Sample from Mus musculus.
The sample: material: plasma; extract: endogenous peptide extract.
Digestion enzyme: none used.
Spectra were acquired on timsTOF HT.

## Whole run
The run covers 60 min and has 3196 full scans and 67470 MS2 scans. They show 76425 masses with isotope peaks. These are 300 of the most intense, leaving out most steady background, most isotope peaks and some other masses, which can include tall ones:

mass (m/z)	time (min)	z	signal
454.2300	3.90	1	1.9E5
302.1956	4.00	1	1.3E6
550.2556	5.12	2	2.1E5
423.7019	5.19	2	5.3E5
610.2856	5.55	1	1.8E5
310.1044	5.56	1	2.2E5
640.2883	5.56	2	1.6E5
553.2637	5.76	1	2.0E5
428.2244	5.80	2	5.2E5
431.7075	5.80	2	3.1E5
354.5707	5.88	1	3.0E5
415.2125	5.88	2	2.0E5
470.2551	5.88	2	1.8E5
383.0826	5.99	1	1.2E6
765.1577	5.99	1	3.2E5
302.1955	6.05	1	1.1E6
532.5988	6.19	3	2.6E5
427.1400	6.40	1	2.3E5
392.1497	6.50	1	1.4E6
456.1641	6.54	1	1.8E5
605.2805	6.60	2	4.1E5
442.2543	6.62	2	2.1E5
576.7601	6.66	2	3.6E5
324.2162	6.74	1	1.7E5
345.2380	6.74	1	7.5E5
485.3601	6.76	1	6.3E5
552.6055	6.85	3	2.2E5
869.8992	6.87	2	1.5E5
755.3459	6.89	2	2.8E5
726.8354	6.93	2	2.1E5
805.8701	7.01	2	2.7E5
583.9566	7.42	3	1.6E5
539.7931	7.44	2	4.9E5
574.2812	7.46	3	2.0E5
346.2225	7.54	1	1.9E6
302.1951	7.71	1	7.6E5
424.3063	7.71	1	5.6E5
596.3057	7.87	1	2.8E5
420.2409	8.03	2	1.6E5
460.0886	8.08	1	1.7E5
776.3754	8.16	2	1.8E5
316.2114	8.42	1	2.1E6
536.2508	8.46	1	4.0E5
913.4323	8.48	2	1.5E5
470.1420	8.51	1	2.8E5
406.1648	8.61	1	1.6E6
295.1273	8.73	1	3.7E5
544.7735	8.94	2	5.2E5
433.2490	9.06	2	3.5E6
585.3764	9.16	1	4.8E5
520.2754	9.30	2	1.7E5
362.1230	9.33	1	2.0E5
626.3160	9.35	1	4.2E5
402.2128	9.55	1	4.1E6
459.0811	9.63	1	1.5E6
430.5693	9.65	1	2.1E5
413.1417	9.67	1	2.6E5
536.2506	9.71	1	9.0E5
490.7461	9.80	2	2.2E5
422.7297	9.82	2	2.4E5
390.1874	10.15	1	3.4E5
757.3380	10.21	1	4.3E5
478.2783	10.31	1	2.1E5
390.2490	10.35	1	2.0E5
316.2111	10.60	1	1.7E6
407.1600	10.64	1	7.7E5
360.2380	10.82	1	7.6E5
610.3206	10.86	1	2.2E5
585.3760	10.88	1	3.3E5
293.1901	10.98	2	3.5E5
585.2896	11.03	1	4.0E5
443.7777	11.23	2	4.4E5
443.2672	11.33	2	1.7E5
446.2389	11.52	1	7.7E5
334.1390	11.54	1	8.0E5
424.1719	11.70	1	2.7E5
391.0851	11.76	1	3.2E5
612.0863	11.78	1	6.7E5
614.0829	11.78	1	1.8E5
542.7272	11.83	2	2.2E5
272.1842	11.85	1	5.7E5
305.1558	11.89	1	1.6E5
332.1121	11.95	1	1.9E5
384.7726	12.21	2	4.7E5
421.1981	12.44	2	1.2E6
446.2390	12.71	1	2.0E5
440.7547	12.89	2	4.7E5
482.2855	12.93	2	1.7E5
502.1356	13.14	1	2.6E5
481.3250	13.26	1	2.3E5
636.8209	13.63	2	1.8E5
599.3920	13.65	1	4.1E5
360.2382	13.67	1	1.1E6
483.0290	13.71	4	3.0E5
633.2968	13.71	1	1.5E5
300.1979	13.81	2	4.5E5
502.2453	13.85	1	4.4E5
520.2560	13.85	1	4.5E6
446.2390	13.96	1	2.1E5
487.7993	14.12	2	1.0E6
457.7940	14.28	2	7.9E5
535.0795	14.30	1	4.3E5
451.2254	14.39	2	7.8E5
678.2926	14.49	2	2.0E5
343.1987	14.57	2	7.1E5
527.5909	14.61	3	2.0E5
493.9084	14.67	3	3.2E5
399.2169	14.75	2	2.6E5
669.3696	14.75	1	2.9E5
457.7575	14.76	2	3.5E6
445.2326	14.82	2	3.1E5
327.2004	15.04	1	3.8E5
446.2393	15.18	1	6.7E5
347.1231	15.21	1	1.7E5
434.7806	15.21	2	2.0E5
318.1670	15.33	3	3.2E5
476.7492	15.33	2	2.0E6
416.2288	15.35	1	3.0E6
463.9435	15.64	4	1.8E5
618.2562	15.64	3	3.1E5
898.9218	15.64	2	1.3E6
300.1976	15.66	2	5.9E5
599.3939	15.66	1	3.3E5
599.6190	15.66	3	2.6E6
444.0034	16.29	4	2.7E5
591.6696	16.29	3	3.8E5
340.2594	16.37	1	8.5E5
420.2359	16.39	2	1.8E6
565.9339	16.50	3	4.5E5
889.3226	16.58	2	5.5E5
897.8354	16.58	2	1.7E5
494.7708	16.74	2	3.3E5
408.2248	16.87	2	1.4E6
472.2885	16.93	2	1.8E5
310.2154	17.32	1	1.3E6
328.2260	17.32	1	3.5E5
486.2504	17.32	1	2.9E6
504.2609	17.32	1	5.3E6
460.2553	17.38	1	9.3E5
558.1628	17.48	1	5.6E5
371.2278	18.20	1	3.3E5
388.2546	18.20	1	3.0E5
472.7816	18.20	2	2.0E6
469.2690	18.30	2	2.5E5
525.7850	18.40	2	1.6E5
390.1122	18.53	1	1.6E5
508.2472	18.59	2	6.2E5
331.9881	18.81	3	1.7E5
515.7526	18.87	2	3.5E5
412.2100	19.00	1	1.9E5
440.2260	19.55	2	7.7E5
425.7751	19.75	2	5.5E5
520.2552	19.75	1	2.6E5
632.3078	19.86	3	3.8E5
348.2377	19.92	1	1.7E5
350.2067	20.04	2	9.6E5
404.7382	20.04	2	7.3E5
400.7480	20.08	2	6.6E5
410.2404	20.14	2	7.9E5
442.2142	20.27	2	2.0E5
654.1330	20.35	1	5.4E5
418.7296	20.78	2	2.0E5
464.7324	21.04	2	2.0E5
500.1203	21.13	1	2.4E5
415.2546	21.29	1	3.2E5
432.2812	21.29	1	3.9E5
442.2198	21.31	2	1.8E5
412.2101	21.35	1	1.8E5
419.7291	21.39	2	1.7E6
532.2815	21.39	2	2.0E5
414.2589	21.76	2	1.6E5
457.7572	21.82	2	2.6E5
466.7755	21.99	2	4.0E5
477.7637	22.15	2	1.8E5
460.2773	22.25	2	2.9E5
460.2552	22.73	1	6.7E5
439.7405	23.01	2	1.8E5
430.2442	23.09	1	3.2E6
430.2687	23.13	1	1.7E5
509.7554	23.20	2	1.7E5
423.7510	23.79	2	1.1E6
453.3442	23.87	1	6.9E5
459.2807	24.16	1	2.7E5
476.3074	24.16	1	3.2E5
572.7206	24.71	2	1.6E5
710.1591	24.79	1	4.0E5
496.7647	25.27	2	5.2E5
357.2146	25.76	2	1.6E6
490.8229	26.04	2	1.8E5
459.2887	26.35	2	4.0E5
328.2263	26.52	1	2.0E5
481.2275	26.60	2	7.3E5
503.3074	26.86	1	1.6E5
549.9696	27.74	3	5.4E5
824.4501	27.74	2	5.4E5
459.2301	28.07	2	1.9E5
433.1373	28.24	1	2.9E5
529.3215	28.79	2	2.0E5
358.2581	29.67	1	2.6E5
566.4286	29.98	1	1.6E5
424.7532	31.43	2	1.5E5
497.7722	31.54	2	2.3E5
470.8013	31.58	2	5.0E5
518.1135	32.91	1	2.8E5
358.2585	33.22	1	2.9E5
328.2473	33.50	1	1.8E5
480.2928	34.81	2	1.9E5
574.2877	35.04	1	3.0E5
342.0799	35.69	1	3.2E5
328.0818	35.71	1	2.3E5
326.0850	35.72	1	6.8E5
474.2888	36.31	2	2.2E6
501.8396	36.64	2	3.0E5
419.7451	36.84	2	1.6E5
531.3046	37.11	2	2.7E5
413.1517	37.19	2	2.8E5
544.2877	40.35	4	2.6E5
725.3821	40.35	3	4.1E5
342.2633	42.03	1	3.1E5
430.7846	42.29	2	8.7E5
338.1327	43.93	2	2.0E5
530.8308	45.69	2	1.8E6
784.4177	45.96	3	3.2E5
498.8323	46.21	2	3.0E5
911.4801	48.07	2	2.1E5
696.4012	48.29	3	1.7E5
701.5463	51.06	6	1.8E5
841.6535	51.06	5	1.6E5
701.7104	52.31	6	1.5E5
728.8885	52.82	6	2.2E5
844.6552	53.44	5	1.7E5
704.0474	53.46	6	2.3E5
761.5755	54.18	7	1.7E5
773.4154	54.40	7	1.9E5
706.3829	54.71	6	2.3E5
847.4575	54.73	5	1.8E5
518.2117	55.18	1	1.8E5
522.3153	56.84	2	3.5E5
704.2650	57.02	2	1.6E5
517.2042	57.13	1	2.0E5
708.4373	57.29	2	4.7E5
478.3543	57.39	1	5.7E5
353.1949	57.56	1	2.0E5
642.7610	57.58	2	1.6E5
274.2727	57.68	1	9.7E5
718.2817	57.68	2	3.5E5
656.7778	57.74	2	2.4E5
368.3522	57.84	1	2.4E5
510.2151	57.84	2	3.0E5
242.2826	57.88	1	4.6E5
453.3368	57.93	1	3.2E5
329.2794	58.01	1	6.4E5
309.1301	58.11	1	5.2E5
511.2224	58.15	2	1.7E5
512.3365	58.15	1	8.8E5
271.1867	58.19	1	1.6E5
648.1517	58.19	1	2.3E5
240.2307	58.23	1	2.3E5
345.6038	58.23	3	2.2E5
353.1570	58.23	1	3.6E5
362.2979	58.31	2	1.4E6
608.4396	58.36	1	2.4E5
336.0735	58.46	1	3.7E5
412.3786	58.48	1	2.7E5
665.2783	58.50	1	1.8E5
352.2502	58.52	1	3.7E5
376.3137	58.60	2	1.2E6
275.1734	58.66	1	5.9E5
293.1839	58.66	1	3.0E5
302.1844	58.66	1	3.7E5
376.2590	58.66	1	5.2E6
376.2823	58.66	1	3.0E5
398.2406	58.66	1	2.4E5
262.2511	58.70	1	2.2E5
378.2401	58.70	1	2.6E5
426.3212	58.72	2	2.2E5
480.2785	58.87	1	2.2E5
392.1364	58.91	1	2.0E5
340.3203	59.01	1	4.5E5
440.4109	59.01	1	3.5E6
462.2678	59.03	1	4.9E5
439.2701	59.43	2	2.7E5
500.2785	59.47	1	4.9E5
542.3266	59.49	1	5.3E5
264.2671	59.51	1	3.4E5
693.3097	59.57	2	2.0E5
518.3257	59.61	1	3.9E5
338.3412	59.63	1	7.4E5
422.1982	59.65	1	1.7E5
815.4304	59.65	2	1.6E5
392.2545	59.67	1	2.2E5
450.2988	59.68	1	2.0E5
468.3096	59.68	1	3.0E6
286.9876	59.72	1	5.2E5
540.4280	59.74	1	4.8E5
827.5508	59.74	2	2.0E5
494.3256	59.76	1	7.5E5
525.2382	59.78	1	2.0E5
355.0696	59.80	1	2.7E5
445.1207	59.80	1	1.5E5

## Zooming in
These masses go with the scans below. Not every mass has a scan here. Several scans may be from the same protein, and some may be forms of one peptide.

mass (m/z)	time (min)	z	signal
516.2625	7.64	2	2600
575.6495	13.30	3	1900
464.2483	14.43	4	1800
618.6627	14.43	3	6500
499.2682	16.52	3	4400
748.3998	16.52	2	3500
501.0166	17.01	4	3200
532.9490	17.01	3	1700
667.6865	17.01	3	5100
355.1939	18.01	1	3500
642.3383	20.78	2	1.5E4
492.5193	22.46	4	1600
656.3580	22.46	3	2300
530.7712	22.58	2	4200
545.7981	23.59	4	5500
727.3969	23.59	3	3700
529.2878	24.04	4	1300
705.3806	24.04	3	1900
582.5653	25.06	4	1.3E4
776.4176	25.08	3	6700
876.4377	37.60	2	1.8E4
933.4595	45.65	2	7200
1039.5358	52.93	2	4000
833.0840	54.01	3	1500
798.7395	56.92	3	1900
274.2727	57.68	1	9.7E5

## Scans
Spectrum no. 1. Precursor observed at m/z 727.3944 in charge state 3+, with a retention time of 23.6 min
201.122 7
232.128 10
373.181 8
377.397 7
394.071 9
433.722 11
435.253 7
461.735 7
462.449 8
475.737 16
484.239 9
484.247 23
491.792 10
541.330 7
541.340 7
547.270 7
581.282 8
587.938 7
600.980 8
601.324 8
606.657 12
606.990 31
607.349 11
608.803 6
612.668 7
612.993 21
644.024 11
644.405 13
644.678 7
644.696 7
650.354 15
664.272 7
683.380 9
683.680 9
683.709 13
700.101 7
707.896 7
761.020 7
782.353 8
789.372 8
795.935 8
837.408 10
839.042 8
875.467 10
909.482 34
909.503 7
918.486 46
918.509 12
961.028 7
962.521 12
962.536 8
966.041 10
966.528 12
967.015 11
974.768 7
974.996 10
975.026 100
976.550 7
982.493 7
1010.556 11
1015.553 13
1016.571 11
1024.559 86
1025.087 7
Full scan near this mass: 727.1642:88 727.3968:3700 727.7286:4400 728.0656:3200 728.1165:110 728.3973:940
Assignment: EKTHEQLTPLVRSAGTSLVN
P(correct): 90%
Protein: Apolipoprotein A-II (Apoa2, P09813)
Ions assigned:
int SL 201.122
y(2)+ 232.128
b(7)++ 433.722
b(8)-NH3++ 475.737
b(8)++ 484.247
y(12)++ 607.349
b(12)-H2O++ 707.896
b(14)++ 795.935
b(17)-H2O++ 909.482
b(17)++ 918.486
b(18)++ 975.026
b(19)-H2O++ 1015.553
b(19)++ 1024.559

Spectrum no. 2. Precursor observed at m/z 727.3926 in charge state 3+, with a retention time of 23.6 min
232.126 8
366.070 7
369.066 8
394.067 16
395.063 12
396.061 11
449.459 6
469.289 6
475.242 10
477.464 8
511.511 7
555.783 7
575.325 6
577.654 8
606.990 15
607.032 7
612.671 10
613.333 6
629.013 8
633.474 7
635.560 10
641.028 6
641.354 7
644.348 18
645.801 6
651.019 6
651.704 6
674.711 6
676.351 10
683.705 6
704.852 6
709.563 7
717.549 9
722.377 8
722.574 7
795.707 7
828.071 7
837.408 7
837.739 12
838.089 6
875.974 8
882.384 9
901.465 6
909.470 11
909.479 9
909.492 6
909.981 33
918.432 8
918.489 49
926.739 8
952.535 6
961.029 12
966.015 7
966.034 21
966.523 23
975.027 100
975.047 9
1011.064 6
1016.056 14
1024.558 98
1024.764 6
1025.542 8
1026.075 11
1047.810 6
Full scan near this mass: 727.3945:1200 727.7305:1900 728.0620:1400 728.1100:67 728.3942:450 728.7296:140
The same precursor as scan 1 and at about the same time. Shared peaks include that scan's b(17)++, b(18)++, b(19)++ and y(2)+.
Assignment: EKTHEQLTPLVRSAGTSLVN
P(correct): 60%
Protein: Apolipoprotein A-II (Apoa2, P09813), if the peptide is right
Ions assigned:
y(2)+ 232.126
b(8)-H2O++ 475.242
b(17)-H2O++ 909.479
b(17)-NH3++ 909.981
b(17)++ 918.489
b(18)-H2O++ 966.015
b(18)-NH3++ 966.523
b(18)++ 975.027
b(19)-NH3++ 1016.056
b(19)++ 1024.558
y(19)++ 1026.075

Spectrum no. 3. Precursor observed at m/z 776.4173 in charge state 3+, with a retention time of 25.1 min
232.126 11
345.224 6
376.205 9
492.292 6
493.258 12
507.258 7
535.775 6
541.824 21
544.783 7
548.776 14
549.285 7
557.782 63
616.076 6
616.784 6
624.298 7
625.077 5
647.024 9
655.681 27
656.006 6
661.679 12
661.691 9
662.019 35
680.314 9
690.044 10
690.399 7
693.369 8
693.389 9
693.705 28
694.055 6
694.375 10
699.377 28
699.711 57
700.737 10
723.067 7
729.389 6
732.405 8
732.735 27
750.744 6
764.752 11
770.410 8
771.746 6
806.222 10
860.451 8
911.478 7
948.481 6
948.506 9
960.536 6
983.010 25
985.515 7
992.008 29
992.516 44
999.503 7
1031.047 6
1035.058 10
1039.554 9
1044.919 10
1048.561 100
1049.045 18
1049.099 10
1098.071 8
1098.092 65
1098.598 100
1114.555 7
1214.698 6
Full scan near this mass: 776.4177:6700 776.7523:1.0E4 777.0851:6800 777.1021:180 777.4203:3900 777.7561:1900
Compared with scan 1, this peptide measures about 147.07 Da heavier. Recurring here: scan 1's y(2)+. Moved by the same mass, divided by the ion's charge: scan 1's b(7)++ to 507.258 (b(8)++ here), b(8)++ to 557.782 (b(9)++ here), b(17)++ to 992.008 (b(18)++ here), b(18)++ to 1048.561 (b(19)++ here), b(19)++ to 1098.092 (b(20)++ here).
Assignment: FEKTHEQLTPLVRSAGTSLVN
P(correct): 90%
Protein: Apolipoprotein A-II (Apoa2, P09813)
Ions assigned:
y(2)+ 232.126
b(8)++ 507.258
b(9)-H2O++ 548.776
b(9)++ 557.782
precursor-H2O+++ 770.410
b(15)-H2O++ 860.451
y(17)++ 911.478
b(17)++ 948.506
b(18)-H2O++ 983.010
b(18)++ 992.008
b(18)++ M+1 992.516
b(19)-H2O++ 1039.554
b(19)++ 1048.561
b(20)++ 1098.092
b(20)++ M+1 1098.598
b(9)+ 1114.555

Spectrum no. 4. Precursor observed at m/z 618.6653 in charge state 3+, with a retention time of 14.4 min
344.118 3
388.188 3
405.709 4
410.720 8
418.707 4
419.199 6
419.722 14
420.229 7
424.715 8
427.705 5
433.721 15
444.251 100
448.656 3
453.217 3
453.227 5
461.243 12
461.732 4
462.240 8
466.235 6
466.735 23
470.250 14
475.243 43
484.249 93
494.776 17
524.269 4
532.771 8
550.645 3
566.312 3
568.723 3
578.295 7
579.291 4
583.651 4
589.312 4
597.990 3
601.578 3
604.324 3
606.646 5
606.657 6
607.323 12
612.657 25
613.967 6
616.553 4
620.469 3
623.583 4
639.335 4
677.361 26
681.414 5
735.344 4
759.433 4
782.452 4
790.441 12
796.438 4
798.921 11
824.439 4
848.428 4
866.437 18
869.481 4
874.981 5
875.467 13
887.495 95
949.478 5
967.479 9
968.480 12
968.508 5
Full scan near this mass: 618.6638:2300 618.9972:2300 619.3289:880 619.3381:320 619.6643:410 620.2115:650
Against scan 1, this peptide measures about 326.19 Da lighter. The peaks in common include scan 1's b(7)++ and b(8)++. Shifted by that mass, divided by the ion's charge: scan 1's y(12)++ to 444.251 (y(9)++ here).
Assignment: EKTHEQLTPLVRSAGTS
P(correct): 99%
Protein: Apolipoprotein A-II (Apoa2, P09813)
Ions assigned:
b(7)-H2O++ 424.715
b(7)++ 433.721
y(9)++ 444.251
b(8)-H2O++ 475.243
b(8)++ 484.249
y(10)++ 494.776
b(9)-NH3++ 524.269
b(9)++ 532.771
y(6)+ 578.295
b(10)++ 589.312
precursor-H2O+++ 612.657
y(7)+ 677.361
b(6)-H2O+ 735.344
y(8)+ 790.441
y(15)++ 798.921
b(15)++ 824.439
b(7)-H2O+ 848.428
b(7)+ 866.437
y(9)-H2O+ 869.481
b(16)++ 874.981
y(9)+ 887.495
b(8)-H2O+ 949.478
b(8)+ 967.479

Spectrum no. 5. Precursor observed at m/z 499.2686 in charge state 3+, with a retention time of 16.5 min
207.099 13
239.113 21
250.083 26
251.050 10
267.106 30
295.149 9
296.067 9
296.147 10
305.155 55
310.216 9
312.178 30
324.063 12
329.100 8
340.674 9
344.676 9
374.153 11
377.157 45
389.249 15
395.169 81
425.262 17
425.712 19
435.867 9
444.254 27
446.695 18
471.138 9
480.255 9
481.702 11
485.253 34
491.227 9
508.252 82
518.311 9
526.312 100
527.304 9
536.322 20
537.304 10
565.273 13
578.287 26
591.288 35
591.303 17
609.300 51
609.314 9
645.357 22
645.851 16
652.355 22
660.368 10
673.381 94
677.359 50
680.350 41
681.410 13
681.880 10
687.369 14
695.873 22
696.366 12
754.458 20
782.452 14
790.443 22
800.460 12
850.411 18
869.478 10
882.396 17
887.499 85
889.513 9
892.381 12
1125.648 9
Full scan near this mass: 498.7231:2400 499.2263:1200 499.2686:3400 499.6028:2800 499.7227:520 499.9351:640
Against scan 4, this peptide measures about 358.19 Da lighter. The peaks in common include that scan's y(6)+, y(7)+, y(8)+, y(9)+ and y(9)++. Shifted by that mass, divided by the ion's charge: that scan's b(7)+ to 508.252 (b(4)+ here), b(8)+ to 609.300 (b(5)+ here), b(8)++ to 305.155 (b(5)++ here), b(15)++ to 645.357 (b(12)++ here), b(16)++ to 695.873 (b(13)++ here).
Assignment: HEQLTPLVRSAGTS
P(correct): 99%
Protein: Apolipoprotein A-II (Apoa2, P09813)
Ions assigned:
y(2)+ 207.099
a(2)+ 239.113
b(2)+ 267.106
b(5)-H2O++ 296.147
b(5)++ 305.155
int PLV 310.216
b(6)-H2O++ 344.676
b(3)-H2O+ 377.157
b(3)+ 395.169
y(9)++ 444.254
a(4)+ 480.255
b(4)-NH3+ 491.227
b(4)+ 508.252
y(6)+ 578.287
b(5)-H2O+ 591.288
b(5)+ 609.300
b(12)++ 645.357
y(7)+ 677.359
b(13)-NH3++ 687.369
b(13)++ 695.873
y(8)+ 790.443
y(9)-H2O+ 869.478
y(9)+ 887.499

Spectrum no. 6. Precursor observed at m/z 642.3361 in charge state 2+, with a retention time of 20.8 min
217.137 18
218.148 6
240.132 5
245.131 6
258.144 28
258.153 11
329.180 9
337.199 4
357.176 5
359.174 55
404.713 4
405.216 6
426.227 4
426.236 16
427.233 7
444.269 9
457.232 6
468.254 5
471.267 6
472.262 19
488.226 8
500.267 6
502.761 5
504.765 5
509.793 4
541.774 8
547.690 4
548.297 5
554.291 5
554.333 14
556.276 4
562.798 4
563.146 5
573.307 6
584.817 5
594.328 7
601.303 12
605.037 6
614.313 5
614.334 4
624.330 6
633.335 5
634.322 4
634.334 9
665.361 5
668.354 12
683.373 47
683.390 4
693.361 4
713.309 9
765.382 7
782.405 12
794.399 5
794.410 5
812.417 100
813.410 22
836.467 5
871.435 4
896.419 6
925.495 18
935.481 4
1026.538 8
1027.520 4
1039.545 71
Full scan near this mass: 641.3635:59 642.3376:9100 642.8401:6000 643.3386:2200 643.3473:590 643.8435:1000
Assignment: LMNLEEKPAPAA
P(correct): 99%
Protein: Apolipoprotein A-II (Apoa2, P09813)
Ions assigned:
a(2)+ 217.137
b(2)+ 245.131
y(3)+ 258.144
y(4)+ 329.180
int NLE 357.176
b(3)+ 359.174
y(5)+ 426.236
b(4)+ 472.262
b(9)-H2O++ 504.765
y(6)+ 554.333
a(5)+ 573.307
b(5)+ 601.303
precursor-H2O++ 633.335
y(7)-H2O+ 665.361
y(7)+ 683.373
b(6)-NH3+ 713.309
y(8)-H2O+ 794.410
y(8)+ 812.417
y(9)+ 925.495
b(9)+ 1026.538
y(10)+ 1039.545

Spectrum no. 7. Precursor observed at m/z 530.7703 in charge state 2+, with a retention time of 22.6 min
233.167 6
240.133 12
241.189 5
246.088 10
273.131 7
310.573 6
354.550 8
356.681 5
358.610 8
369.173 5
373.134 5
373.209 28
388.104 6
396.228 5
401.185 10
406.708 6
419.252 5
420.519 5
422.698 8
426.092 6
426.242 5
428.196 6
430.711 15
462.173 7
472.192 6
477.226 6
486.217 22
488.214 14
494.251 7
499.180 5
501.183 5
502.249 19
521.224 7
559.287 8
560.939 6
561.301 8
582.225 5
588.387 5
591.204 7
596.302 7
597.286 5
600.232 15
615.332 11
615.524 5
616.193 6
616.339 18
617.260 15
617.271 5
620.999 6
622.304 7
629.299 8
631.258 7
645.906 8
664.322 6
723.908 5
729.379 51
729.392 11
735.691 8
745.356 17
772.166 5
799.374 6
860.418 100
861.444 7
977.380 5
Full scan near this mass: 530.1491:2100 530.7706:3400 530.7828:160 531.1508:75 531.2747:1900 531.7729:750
Assignment: SLMNLEEKP
P(correct): 99%
Protein: Apolipoprotein A-II (Apoa2, P09813)
Ions assigned:
y(6)-NH3++ 356.681
y(3)+ 373.209
b(4)-H2O+ 428.196
y(7)++ 430.711
int NLEE 486.217
int MNLE 488.214
y(4)+ 502.249
b(5)+ 559.287
y(5)+ 615.332
y(6)+ 729.379
b(7)-H2O+ 799.374
y(7)+ 860.418

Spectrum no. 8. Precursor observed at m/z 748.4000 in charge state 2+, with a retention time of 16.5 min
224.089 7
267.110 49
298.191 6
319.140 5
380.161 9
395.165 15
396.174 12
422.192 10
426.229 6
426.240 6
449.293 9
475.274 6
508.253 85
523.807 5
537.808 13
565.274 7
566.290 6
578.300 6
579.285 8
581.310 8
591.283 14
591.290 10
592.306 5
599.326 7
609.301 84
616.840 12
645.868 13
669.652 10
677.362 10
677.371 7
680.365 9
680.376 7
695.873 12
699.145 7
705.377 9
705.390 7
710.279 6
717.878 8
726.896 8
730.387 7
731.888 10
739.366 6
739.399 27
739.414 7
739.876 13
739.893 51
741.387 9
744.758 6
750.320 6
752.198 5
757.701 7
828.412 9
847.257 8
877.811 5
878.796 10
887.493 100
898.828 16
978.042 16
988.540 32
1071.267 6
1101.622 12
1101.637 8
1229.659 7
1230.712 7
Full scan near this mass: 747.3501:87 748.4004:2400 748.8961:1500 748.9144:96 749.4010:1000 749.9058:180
The same neutral mass as scan 5, in a different charge state and at about the same time. The peaks in common include that scan's b(2)+, b(3)+, b(4)+, b(5)+, b(13)++, y(6)+, y(7)+ and y(9)+.
Assignment: HEQLTPLVRSAGTS
P(correct): 99%
Protein: Apolipoprotein A-II (Apoa2, P09813)
Ions assigned:
b(2)+ 267.110
b(3)+ 395.165
y(5)+ 422.192
b(4)+ 508.253
b(9)++ 537.808
y(6)+ 578.300
b(5)-H2O+ 591.290
b(5)+ 609.301
b(11)++ 616.840
y(7)+ 677.362
b(13)++ 695.873
precursor-H2O++ 739.399
precursor-NH3++ 739.876
y(9)+ 887.493
y(10)+ 988.540
y(11)+ 1101.622

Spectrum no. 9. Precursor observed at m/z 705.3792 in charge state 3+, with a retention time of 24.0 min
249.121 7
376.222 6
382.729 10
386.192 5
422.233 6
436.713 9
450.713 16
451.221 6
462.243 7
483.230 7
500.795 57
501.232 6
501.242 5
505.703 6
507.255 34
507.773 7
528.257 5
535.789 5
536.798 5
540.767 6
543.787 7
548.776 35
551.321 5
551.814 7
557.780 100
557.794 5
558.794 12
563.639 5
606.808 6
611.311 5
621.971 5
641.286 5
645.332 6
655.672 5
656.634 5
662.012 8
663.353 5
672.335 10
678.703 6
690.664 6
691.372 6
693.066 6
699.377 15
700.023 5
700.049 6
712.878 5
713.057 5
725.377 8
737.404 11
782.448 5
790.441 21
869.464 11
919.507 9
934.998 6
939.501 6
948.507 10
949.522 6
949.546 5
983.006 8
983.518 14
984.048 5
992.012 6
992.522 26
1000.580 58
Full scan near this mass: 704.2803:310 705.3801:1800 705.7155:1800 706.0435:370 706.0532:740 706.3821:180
Compared with scan 3, the neutral mass is about 213.11 Da lighter. Recurring here: scan 3's b(8)++, b(9)++, b(17)++ and b(18)++.
Assignment: FEKTHEQLTPLVRSAGTSL
P(correct): 99%
Protein: Apolipoprotein A-II (Apoa2, P09813)
Ions assigned:
a(2)+ 249.121
b(7)++ 450.713
y(10)++ 500.795
b(8)++ 507.255
b(9)-H2O++ 548.776
y(11)++ 551.321
b(9)++ 557.780
y(7)+ 691.372
precursor-H2O+++ 699.377
y(8)+ 790.441
b(15)++ 869.464
y(17)++ 919.507
b(17)-H2O++ 939.501
b(17)++ 948.507
b(18)-H2O++ 983.006
b(18)-NH3++ 983.518
b(18)++ 992.012
y(10)+ 1000.580

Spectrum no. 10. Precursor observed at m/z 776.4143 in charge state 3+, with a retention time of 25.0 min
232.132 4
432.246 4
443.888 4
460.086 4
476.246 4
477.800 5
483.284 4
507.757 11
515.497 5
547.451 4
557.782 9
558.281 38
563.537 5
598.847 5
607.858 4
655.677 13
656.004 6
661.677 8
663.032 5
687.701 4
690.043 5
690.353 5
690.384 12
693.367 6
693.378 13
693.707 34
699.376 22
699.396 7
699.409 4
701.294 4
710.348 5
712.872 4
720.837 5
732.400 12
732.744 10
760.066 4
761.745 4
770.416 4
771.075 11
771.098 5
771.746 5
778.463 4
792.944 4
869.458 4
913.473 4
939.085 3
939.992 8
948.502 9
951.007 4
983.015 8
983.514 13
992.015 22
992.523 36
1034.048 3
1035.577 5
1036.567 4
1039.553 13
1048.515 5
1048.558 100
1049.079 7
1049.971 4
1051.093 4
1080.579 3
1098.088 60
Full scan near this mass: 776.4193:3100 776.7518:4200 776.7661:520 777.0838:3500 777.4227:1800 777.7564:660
The same precursor as scan 3 and at about the same time. The peaks in common include that scan's b(9)++, b(17)++, b(18)++, b(19)++, b(20)++ and y(2)+.
Assignment: FEKTHEQLTPLVRSAGTSLVN
P(correct): 90%
Protein: Apolipoprotein A-II (Apoa2, P09813)
Ions assigned:
y(2)+ 232.132
y(4)+ 432.246
b(9)++ 557.782
y(12)-NH3++ 598.847
precursor-H2O+++ 770.416
b(15)++ 869.458
b(17)-NH3++ 939.992
b(17)++ 948.502
b(18)-H2O++ 983.015
b(18)-NH3++ 983.514
b(18)++ 992.015
b(18)++ M+1 992.523
b(19)-H2O++ 1039.553
b(19)++ 1048.558
b(20)++ 1098.088

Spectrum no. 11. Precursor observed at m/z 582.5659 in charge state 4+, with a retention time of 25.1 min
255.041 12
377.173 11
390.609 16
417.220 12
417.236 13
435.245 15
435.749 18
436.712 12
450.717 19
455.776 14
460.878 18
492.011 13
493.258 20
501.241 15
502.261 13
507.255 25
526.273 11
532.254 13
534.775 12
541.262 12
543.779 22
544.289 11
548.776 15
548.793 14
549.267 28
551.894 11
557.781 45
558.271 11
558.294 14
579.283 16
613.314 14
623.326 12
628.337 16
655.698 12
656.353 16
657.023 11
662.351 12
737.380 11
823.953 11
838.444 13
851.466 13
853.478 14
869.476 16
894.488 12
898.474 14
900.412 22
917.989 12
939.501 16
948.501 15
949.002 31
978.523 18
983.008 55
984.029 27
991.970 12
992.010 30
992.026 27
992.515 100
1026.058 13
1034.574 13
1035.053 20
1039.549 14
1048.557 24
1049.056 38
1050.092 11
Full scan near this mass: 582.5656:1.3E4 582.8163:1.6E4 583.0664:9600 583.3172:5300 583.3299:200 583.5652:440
The same neutral mass as scan 3, in a different charge state and at about the same time. Shared peaks include scan 3's b(8)++, b(9)++, b(17)++, b(18)++ and b(19)++.
Assignment: FEKTHEQLTPLVRSAGTSLVN
P(correct): 90%
Protein: Apolipoprotein A-II (Apoa2, P09813)
Ions assigned:
b(7)++ 450.717
b(8)++ 507.255
b(9)-H2O++ 548.776
b(9)-NH3++ 549.267
b(9)++ 557.781
b(15)++ 869.476
b(7)+ 900.412
b(17)-H2O++ 939.501
b(17)++ 948.501
b(17)++ M+1 949.002
b(18)-H2O++ 983.008
b(18)++ 992.026
y(19)++ 1026.058
b(19)-H2O++ 1039.549
b(19)++ 1048.557
b(19)++ M+1 1049.056

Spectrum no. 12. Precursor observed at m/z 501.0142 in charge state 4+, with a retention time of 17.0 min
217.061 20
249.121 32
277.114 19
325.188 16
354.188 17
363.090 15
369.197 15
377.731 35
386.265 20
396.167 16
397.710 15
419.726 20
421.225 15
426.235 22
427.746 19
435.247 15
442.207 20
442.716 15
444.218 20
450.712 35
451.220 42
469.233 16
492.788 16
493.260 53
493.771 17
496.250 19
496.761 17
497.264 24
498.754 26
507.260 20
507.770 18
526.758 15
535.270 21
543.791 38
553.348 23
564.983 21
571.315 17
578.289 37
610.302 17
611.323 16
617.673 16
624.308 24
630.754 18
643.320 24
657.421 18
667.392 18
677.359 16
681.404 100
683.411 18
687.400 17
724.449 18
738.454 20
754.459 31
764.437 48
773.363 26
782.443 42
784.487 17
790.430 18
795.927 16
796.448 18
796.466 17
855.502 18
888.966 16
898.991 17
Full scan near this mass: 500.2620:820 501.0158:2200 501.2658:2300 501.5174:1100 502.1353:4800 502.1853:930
Against scan 9, this peptide measures about 113.09 Da lighter. Shared peaks include scan 9's b(7)++ and b(8)++. Moved by the same mass: scan 9's y(7)+ to 578.289 (y(6)+ here), y(8)+ to 677.359 (y(7)+ here).
Assignment: FEKTHEQLTPLVRSAGTS
P(correct): 90%
Protein: Apolipoprotein A-II (Apoa2, P09813)
Ions assigned:
a(2)+ 249.121
b(2)+ 277.114
y(9)-H2O++ 435.247
b(7)-NH3++ 442.207
b(7)++ 450.712
precursor-NH3++++ 496.761
b(8)++ 507.260
y(6)+ 578.289
b(5)+ 643.320
y(7)+ 677.359
y(8)+ 790.430
b(16)-H2O++ 888.966

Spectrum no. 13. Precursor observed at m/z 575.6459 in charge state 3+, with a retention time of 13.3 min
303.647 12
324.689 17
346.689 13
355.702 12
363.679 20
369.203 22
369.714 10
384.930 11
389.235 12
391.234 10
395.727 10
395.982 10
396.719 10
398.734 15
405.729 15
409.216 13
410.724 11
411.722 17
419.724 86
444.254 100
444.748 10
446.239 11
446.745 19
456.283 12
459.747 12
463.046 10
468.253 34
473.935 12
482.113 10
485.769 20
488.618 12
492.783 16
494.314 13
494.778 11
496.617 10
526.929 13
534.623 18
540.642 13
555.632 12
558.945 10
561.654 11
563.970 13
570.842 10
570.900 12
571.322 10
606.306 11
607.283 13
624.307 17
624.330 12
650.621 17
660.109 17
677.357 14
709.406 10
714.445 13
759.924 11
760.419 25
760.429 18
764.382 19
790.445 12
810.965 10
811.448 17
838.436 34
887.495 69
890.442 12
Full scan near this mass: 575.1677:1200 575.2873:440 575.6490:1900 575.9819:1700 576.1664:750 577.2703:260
Relative to scan 4, the neutral mass is about 129.06 Da lighter. Recurring here: scan 4's y(7)+, y(8)+, y(9)+, y(9)++ and y(10)++. Moved by the same mass, divided by the ion's charge: that scan's b(7)++ to 369.203 (b(6)++ here), b(8)+ to 838.436 (b(7)+ here), b(8)++ to 419.724 (b(7)++ here), b(9)++ to 468.253 (b(8)++ here), b(15)++ to 759.924 (b(14)++ here).
Assignment: KTHEQLTPLVRSAGTS
P(correct): 90%
Protein: Apolipoprotein A-II (Apoa2, P09813)
Ions assigned:
b(5)-H2O++ 303.647
b(6)++ 369.203
y(8)++ 395.727
b(7)-H2O++ 410.724
b(7)++ 419.724
y(9)++ 444.254
b(8)++ 468.253
y(10)-H2O++ 485.769
y(10)++ 494.778
b(5)-H2O+ 606.306
b(5)-NH3+ 607.283
b(5)+ 624.307
y(7)+ 677.357
b(14)++ 759.924
b(14)++ M+1 760.429
y(8)+ 790.445
b(7)+ 838.436
y(9)+ 887.495

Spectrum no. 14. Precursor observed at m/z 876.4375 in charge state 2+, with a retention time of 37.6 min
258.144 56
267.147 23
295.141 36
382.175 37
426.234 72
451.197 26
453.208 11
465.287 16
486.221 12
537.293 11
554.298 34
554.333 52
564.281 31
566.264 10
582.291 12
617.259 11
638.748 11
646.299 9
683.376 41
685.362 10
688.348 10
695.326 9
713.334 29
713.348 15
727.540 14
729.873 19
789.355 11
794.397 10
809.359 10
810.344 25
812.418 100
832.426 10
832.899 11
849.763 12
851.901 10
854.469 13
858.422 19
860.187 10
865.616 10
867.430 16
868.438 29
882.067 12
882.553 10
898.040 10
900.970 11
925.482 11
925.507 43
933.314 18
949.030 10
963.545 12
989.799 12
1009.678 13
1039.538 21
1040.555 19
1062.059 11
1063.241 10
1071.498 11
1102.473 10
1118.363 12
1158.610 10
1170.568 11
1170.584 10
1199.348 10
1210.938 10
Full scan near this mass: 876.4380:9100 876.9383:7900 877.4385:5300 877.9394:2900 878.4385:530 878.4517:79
Relative to scan 6, this peptide measures about 468.20 Da heavier. Recurring here: scan 6's y(3)+, y(5)+, y(6)+, y(7)+, y(8)+, y(9)+ and y(10)+. Shifted by that mass: scan 6's b(2)+ to 713.334 (b(6)+ here).
Assignment: FFSSLMNLEEKPAPAA
P(correct): 99%
Protein: Apolipoprotein A-II (Apoa2, P09813)
Ions assigned:
y(3)+ 258.144
a(2)+ 267.147
b(2)+ 295.141
b(3)+ 382.175
y(5)+ 426.234
b(4)-H2O+ 451.197
int NLEE 486.221
y(6)-NH3+ 537.293
a(5)+ 554.298
y(6)+ 554.333
b(5)-H2O+ 564.281
b(5)+ 582.291
y(7)+ 683.376
b(6)-H2O+ 695.326
b(6)+ 713.334
y(8)-H2O+ 794.397
b(7)-H2O+ 809.359
b(7)-NH3+ 810.344
y(8)+ 812.418
precursor-H2O++ 867.430
y(9)+ 925.507
y(10)+ 1039.538
y(11)+ 1170.584

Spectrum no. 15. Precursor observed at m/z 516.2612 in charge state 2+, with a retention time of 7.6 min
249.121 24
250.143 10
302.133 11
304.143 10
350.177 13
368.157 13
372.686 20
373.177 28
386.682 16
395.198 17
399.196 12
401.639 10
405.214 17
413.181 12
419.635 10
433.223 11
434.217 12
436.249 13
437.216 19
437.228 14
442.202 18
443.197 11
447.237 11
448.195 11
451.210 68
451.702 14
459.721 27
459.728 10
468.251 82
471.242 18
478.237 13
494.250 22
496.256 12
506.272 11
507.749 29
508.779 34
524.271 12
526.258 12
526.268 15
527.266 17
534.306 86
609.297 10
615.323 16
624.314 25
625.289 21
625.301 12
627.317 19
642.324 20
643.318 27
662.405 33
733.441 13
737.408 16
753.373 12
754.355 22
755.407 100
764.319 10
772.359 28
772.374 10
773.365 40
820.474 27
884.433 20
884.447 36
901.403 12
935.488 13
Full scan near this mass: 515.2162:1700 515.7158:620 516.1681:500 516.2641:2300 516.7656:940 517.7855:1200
Assignment: FEKTHEQL
P(correct): 98%
Protein: Apolipoprotein A-II (Apoa2, P09813)
Ions assigned:
a(2)+ 249.121
int THE 368.157
b(6)++ 386.682
b(3)+ 405.214
y(7)-NH3++ 434.217
b(7)-NH3++ 442.202
precursor-NH3++ 507.749
y(4)+ 526.258
y(5)-H2O+ 609.297
a(5)+ 615.323
b(5)-H2O+ 625.301
y(5)+ 627.317
b(5)+ 643.318
y(6)-H2O+ 737.408
b(6)-H2O+ 754.355
y(6)+ 755.407
b(6)+ 772.359
y(7)+ 884.447

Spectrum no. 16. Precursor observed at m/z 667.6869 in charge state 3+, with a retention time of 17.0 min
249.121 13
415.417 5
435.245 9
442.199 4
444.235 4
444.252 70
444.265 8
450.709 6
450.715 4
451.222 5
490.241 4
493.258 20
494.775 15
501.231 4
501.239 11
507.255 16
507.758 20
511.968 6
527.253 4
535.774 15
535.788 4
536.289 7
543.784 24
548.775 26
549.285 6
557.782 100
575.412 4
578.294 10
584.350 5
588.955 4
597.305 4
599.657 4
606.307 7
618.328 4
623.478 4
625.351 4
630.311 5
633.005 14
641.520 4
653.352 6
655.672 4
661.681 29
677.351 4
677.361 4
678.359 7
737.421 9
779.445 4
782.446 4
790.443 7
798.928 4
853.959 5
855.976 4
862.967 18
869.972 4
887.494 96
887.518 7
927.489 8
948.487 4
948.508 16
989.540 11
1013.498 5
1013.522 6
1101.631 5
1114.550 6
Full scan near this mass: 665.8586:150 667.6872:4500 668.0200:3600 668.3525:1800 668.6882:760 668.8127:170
The same neutral mass as scan 12, at another charge and at about the same time. The peaks in common include that scan's b(7)++, b(8)++, y(6)+, y(7)+ and y(8)+.
Assignment: FEKTHEQLTPLVRSAGTS
P(correct): 99%
Protein: Apolipoprotein A-II (Apoa2, P09813)
Ions assigned:
a(2)+ 249.121
y(9)-H2O++ 435.245
b(7)-NH3++ 442.199
y(9)++ 444.252
b(7)++ 450.715
y(10)++ 494.775
b(8)++ 507.255
b(8)++ M+1 507.758
b(9)-H2O++ 548.775
b(9)++ 557.782
y(6)+ 578.294
b(10)-H2O++ 597.305
b(10)++ 606.307
precursor-H2O+++ 661.681
y(7)+ 677.361
y(8)+ 790.443
y(15)++ 798.928
y(16)-H2O++ 853.959
y(16)++ 862.967
y(9)+ 887.494
y(17)++ 927.489
b(17)++ 948.508
b(8)+ 1013.498
y(11)+ 1101.631
b(9)+ 1114.550

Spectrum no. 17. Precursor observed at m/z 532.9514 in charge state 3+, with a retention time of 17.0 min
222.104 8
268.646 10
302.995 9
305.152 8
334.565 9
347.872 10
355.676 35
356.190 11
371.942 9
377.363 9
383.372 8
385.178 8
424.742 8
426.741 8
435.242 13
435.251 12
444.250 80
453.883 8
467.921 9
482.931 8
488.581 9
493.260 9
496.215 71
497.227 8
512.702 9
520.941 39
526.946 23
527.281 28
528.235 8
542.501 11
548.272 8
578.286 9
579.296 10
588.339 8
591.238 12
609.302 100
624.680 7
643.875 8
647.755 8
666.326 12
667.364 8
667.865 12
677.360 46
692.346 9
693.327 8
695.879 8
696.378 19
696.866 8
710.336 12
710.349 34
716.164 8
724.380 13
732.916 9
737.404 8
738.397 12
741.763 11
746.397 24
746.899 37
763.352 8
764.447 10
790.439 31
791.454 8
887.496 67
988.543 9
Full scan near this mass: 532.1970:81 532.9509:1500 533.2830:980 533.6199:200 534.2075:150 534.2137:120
Compared with scan 8, the neutral mass is about 101.05 Da heavier. The peaks in common include scan 8's y(6)+, y(7)+, y(9)+ and y(10)+. Moved by the same mass, divided by the ion's charge: scan 8's b(3)+ to 496.215 (b(4)+ here), b(4)+ to 609.302 (b(5)+ here), b(5)+ to 710.349 (b(6)+ here), b(9)++ to 588.339 (b(10)++ here), b(11)++ to 667.364 (b(12)++ here).
Assignment: THEQLTPLVRSAGTS
P(correct): 99%
Protein: Apolipoprotein A-II (Apoa2, P09813)
Ions assigned:
b(5)++ 305.152
b(6)++ 355.676
y(9)-H2O++ 435.242
y(9)++ 444.250
b(4)+ 496.215
precursor-H2O+++ 526.946
precursor-NH3+++ 527.281
y(6)+ 578.286
b(10)++ 588.339
b(5)+ 609.302
b(12)++ 667.364
y(7)+ 677.360
b(6)-H2O+ 692.346
b(6)-NH3+ 693.327
b(13)++ 695.879
b(6)+ 710.349
b(14)-H2O++ 737.404
b(14)++ 746.397
b(14)++ M+1 746.899
y(8)+ 790.439
y(9)+ 887.496
y(10)+ 988.543

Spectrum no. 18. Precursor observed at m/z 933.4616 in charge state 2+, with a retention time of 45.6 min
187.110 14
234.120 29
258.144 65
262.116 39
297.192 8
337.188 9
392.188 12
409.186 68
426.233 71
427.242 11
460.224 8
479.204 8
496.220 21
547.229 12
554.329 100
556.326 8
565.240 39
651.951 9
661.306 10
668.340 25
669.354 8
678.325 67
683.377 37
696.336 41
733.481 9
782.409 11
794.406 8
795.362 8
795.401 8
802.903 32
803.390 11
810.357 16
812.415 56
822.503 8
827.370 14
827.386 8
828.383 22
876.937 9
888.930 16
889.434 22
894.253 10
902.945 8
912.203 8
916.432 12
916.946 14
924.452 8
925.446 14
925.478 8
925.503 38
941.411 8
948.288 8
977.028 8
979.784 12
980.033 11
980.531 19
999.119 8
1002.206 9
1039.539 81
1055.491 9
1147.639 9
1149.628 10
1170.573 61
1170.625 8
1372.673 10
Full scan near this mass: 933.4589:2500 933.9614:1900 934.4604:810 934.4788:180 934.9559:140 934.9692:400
Relative to scan 14, the neutral mass is about 114.05 Da heavier. Shared peaks include scan 14's y(3)+, y(5)+, y(6)+, y(7)+, y(8)+, y(9)+, y(10)+ and y(11)+. Moved by the same mass: scan 14's b(2)+ to 409.186 (b(3)+ here), b(3)+ to 496.220 (b(4)+ here), b(5)+ to 696.336 (b(6)+ here), b(6)+ to 827.370 (b(7)+ here).
Assignment: NFFSSLMNLEEKPAPAA
P(correct): 99%
Protein: Apolipoprotein A-II (Apoa2, P09813)
Ions assigned:
a(2)+ 234.120
y(3)+ 258.144
b(2)+ 262.116
int KPA 297.192
int PAPA 337.188
b(3)+ 409.186
y(5)+ 426.233
b(4)+ 496.220
y(6)+ 554.329
b(5)-H2O+ 565.240
a(6)+ 668.340
b(6)-H2O+ 678.325
y(7)+ 683.377
b(6)+ 696.336
y(8)-H2O+ 794.406
y(8)-NH3+ 795.401
y(15)++ 802.903
b(7)-NH3+ 810.357
y(8)+ 812.415
b(7)+ 827.370
b(16)++ 888.930
b(16)++ M+1 889.434
precursor-H2O++ 924.452
y(9)+ 925.503
b(8)+ 941.411
y(10)+ 1039.539
y(11)+ 1170.573

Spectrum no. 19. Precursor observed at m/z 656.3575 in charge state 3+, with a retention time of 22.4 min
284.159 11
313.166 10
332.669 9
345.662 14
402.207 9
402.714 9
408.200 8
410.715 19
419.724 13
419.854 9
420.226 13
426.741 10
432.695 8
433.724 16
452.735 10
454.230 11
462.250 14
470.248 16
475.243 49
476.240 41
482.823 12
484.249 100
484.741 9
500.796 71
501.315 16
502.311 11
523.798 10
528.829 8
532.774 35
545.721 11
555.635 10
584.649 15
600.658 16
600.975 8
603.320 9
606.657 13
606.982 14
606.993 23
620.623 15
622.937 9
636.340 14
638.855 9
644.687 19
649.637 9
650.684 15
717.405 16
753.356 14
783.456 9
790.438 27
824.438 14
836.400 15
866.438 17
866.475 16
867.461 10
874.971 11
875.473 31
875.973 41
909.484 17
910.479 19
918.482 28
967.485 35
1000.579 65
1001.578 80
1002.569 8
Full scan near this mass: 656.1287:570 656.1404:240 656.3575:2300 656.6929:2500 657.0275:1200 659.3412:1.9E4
Relative to scan 4, this peptide measures about 113.08 Da heavier. Recurring here: scan 4's b(7)+, b(7)++, b(8)+, b(8)++, b(9)++, b(15)++ and b(16)++. Moved by the same mass, divided by the ion's charge: scan 4's y(7)+ to 790.438 (y(8)+ here), y(9)+ to 1000.579 (y(10)+ here), y(9)++ to 500.796 (y(10)++ here).
Assignment: EKTHEQLTPLVRSAGTSL
P(correct): 99%
Protein: Apolipoprotein A-II (Apoa2, P09813)
Ions assigned:
b(7)++ 433.724
b(8)-H2O++ 475.243
b(8)++ 484.249
y(10)++ 500.796
b(9)++ 532.774
b(11)++ 638.855
precursor-NH3+++ 650.684
b(6)+ 753.356
y(8)+ 790.438
b(15)++ 824.438
b(7)+ 866.438
b(16)++ 874.971
b(17)-H2O++ 909.484
b(17)++ 918.482
b(8)+ 967.485
y(10)+ 1000.579
y(10)+ M+1 1001.578

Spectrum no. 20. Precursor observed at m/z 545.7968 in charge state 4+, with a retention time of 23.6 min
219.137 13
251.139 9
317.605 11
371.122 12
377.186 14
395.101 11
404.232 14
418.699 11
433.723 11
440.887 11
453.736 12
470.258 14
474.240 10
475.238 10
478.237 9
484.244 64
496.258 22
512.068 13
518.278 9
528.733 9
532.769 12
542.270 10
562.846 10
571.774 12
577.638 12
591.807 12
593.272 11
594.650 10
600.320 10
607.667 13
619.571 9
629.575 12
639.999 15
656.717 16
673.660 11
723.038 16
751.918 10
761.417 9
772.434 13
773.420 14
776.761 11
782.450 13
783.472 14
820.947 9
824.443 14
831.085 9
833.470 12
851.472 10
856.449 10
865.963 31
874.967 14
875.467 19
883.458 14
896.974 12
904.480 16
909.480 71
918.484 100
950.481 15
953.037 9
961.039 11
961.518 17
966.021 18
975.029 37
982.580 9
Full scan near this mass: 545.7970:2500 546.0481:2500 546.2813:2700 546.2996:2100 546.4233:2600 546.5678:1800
Same neutral mass as scan 1, at another charge and at about the same time. Recurring here: that scan's b(7)++, b(8)++, b(17)++ and b(18)++.
Assignment: EKTHEQLTPLVRSAGTSLVN
P(correct): 99%
Protein: Apolipoprotein A-II (Apoa2, P09813)
Ions assigned:
b(6)++ 377.186
b(7)++ 433.723
b(8)-H2O++ 475.238
b(4)-H2O+ 478.237
b(8)++ 484.244
b(4)+ 496.258
b(9)++ 532.769
b(15)++ 824.443
b(16)-H2O++ 865.963
b(16)++ 874.967
b(16)++ M+1 875.467
y(9)+ 904.480
b(17)-H2O++ 909.480
b(17)++ 918.484
b(18)-H2O++ 966.021
b(18)++ 975.029

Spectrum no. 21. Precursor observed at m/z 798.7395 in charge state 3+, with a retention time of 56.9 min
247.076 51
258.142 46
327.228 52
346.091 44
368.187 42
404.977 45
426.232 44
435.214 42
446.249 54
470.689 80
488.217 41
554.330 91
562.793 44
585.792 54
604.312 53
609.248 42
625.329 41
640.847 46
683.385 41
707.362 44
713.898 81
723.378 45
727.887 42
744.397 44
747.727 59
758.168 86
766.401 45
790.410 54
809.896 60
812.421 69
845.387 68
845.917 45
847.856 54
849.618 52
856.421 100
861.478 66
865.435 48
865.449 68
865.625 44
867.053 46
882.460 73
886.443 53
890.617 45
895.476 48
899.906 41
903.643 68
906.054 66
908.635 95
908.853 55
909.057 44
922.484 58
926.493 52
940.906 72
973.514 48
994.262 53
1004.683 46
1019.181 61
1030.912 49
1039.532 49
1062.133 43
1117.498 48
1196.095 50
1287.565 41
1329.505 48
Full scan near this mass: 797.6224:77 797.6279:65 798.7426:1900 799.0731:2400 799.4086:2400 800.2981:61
Against scan 18, the neutral mass is about 528.29 Da heavier. Shared peaks include scan 18's y(3)+, y(5)+, y(6)+, y(7)+, y(8)+ and y(10)+. Moved by the same mass: that scan's b(2)+ to 790.410 (b(8)+ here).
Assignment: AGTSLVNFFSSLMNLEEKPAPAA
P(correct): 90%
Protein: Apolipoprotein A-II (Apoa2, P09813)
Ions assigned:
y(3)+ 258.142
y(5)+ 426.232
y(6)+ 554.330
y(11)++ 585.792
b(7)-H2O+ 625.329
y(7)+ 683.385
b(8)+ 790.410
y(8)+ 812.421
y(10)+ 1039.532

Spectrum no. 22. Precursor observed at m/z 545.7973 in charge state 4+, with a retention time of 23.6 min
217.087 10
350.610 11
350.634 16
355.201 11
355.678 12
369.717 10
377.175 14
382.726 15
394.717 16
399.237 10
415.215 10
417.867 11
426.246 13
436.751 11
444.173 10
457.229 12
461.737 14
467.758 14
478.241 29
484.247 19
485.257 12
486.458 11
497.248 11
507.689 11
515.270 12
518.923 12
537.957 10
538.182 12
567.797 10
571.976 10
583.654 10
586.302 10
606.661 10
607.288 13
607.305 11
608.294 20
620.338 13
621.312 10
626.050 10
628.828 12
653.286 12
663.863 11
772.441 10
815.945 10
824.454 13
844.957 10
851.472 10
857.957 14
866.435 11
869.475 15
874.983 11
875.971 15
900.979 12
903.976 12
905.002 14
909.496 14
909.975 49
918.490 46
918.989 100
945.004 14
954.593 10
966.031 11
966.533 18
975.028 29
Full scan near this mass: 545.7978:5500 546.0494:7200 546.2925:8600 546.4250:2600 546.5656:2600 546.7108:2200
The same neutral mass as scan 1, in a different charge state and at about the same time. The peaks in common include that scan's b(8)++, b(17)++ and b(18)++.
Assignment: EKTHEQLTPLVRSAGTSLVN
P(correct): 90%
Protein: Apolipoprotein A-II (Apoa2, P09813)
Ions assigned:
b(6)++ 377.175
y(4)-NH3+ 415.215
b(4)-H2O+ 478.241
b(8)++ 484.247
b(16)+++ 583.654
b(5)-H2O+ 607.288
b(15)-NH3++ 815.945
b(15)++ 824.454
b(7)+ 866.435
b(16)++ 874.983
b(17)-H2O++ 909.496
b(17)-NH3++ 909.975
b(17)++ 918.490
b(17)++ M+1 918.989
b(18)-H2O++ 966.031
b(18)-H2O++ M+1 966.533
b(18)++ 975.028

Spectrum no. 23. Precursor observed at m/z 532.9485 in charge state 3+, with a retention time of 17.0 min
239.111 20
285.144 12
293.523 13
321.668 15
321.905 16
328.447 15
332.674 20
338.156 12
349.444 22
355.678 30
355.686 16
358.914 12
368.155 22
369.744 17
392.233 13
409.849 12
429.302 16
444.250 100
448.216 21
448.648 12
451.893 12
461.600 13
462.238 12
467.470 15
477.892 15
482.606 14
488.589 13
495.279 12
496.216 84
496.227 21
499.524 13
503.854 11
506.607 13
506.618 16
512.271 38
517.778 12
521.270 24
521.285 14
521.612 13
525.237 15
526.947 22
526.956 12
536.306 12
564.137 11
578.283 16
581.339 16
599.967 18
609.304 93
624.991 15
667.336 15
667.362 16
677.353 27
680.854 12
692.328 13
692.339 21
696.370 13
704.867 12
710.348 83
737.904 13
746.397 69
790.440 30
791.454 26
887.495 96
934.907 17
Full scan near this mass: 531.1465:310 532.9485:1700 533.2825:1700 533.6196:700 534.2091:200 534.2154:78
Same precursor as scan 17 and at about the same time. Shared peaks include that scan's b(6)++, b(12)++, b(14)++, y(6)+, y(7)+, y(8)+, y(9)+ and y(9)++.
Assignment: THEQLTPLVRSAGTS
P(correct): 99%
Protein: Apolipoprotein A-II (Apoa2, P09813)
Ions assigned:
b(2)+ 239.111
b(6)++ 355.678
b(3)+ 368.155
y(9)++ 444.250
b(4)+ 496.216
precursor-H2O+++ 526.947
y(6)+ 578.283
b(5)+ 609.304
b(12)++ 667.362
y(7)+ 677.353
b(6)-H2O+ 692.339
b(6)+ 710.348
b(14)++ 746.397
y(8)+ 790.440
y(9)+ 887.495

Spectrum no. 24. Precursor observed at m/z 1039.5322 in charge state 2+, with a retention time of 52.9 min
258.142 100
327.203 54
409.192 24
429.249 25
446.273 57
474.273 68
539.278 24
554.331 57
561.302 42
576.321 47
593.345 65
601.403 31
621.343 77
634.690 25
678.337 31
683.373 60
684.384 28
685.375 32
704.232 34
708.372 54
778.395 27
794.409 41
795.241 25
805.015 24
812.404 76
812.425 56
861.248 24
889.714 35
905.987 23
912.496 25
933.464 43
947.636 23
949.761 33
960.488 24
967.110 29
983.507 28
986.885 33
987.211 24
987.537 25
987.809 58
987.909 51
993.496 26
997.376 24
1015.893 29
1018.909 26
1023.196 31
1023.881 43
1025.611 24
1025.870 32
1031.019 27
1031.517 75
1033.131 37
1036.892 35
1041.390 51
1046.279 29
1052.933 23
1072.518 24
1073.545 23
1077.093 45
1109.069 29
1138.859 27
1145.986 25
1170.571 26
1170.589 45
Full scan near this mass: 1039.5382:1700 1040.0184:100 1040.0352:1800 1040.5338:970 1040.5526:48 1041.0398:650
Against scan 18, this peptide measures about 212.14 Da heavier. The peaks in common include that scan's y(3)+, y(6)+, y(7)+, y(8)+ and y(11)+. Shifted by that mass: that scan's b(4)+ to 708.372 (b(6)+ here).
Assignment: LVNFFSSLMNLEEKPAPAA
P(correct): 99%
Protein: Apolipoprotein A-II (Apoa2, P09813)
Ions assigned:
y(3)+ 258.142
b(3)+ 327.203
b(4)+ 474.273
y(6)+ 554.331
a(5)+ 593.345
b(5)+ 621.343
y(7)+ 683.373
b(6)+ 708.372
y(8)-H2O+ 794.409
y(8)+ 812.425
y(17)++ 933.464
precursor-NH3++ 1031.019
y(11)+ 1170.589

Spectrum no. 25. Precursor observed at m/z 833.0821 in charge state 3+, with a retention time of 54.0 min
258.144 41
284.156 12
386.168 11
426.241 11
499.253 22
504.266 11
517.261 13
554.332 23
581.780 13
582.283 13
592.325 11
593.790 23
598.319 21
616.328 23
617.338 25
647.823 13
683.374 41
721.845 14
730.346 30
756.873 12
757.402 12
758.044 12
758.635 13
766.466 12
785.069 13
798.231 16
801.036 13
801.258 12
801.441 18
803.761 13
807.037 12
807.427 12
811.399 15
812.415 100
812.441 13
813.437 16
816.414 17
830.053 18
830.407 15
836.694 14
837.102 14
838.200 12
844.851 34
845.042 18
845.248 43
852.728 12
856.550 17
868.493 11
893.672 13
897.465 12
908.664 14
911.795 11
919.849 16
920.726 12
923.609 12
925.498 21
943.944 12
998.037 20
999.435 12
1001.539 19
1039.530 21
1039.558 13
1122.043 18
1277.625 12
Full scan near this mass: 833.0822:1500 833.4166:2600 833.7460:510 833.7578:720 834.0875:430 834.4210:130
Against scan 21, the neutral mass is about 103.03 Da heavier. The peaks in common include scan 21's y(3)+, y(5)+, y(6)+, y(7)+, y(8)+ and y(10)+.
Assignment: SAGTSLVNFFSSLM(+15.99)NLEEKPAPAA
P(correct): 90%
Protein: Apolipoprotein A-II (Apoa2, P09813)
Ions assigned:
y(3)+ 258.144
b(5)-H2O+ 386.168
y(5)+ 426.241
b(6)-H2O+ 499.253
b(6)+ 517.261
y(6)+ 554.332
y(11)++ 593.790
b(7)-H2O+ 598.319
b(7)+ 616.328
y(7)+ 683.374
y(8)+ 812.415
y(9)+ 925.498
y(10)+ 1039.530

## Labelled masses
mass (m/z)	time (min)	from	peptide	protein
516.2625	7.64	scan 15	FEKTHEQL	Apoa2
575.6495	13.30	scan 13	KTHEQLTPLVRSAGTS	Apoa2
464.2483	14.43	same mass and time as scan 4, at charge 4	EKTHEQLTPLVRSAGTS	Apoa2
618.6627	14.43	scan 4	EKTHEQLTPLVRSAGTS	Apoa2
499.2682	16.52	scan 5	HEQLTPLVRSAGTS	Apoa2
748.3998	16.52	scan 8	HEQLTPLVRSAGTS	Apoa2
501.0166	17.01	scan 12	FEKTHEQLTPLVRSAGTS	Apoa2
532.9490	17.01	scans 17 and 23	THEQLTPLVRSAGTS	Apoa2
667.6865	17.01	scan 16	FEKTHEQLTPLVRSAGTS	Apoa2
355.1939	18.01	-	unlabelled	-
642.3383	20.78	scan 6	LMNLEEKPAPAA	Apoa2
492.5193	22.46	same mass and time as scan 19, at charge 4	EKTHEQLTPLVRSAGTSL	Apoa2
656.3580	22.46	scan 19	EKTHEQLTPLVRSAGTSL	Apoa2
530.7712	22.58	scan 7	SLMNLEEKP	Apoa2
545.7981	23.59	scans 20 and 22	EKTHEQLTPLVRSAGTSLVN	Apoa2
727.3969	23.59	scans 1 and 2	EKTHEQLTPLVRSAGTSLVN	Apoa2
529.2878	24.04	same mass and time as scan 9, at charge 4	FEKTHEQLTPLVRSAGTSL	Apoa2
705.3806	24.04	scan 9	FEKTHEQLTPLVRSAGTSL	Apoa2
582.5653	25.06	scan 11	FEKTHEQLTPLVRSAGTSLVN	Apoa2
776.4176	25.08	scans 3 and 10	FEKTHEQLTPLVRSAGTSLVN	Apoa2
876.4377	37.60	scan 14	FFSSLMNLEEKPAPAA	Apoa2
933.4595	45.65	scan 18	NFFSSLMNLEEKPAPAA	Apoa2
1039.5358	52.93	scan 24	LVNFFSSLMNLEEKPAPAA	Apoa2
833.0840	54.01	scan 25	SAGTSLVNFFSSLM(+15.99)NLEEKPAPAA	Apoa2
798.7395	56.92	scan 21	AGTSLVNFFSSLMNLEEKPAPAA	Apoa2
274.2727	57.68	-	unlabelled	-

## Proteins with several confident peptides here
- Scans 1, 3, 4, 5, 6, 7, 8, 9, 10, 11, 12, 13, 14, 15, 16, 17, 18, 19, 20, 21, 22, 23, 24 and 25: 17 peptides of Apolipoprotein A-II (Apoa2, P09813). These scans cover residues 65-101 of its 102 residues. Scan 2 may belong here too.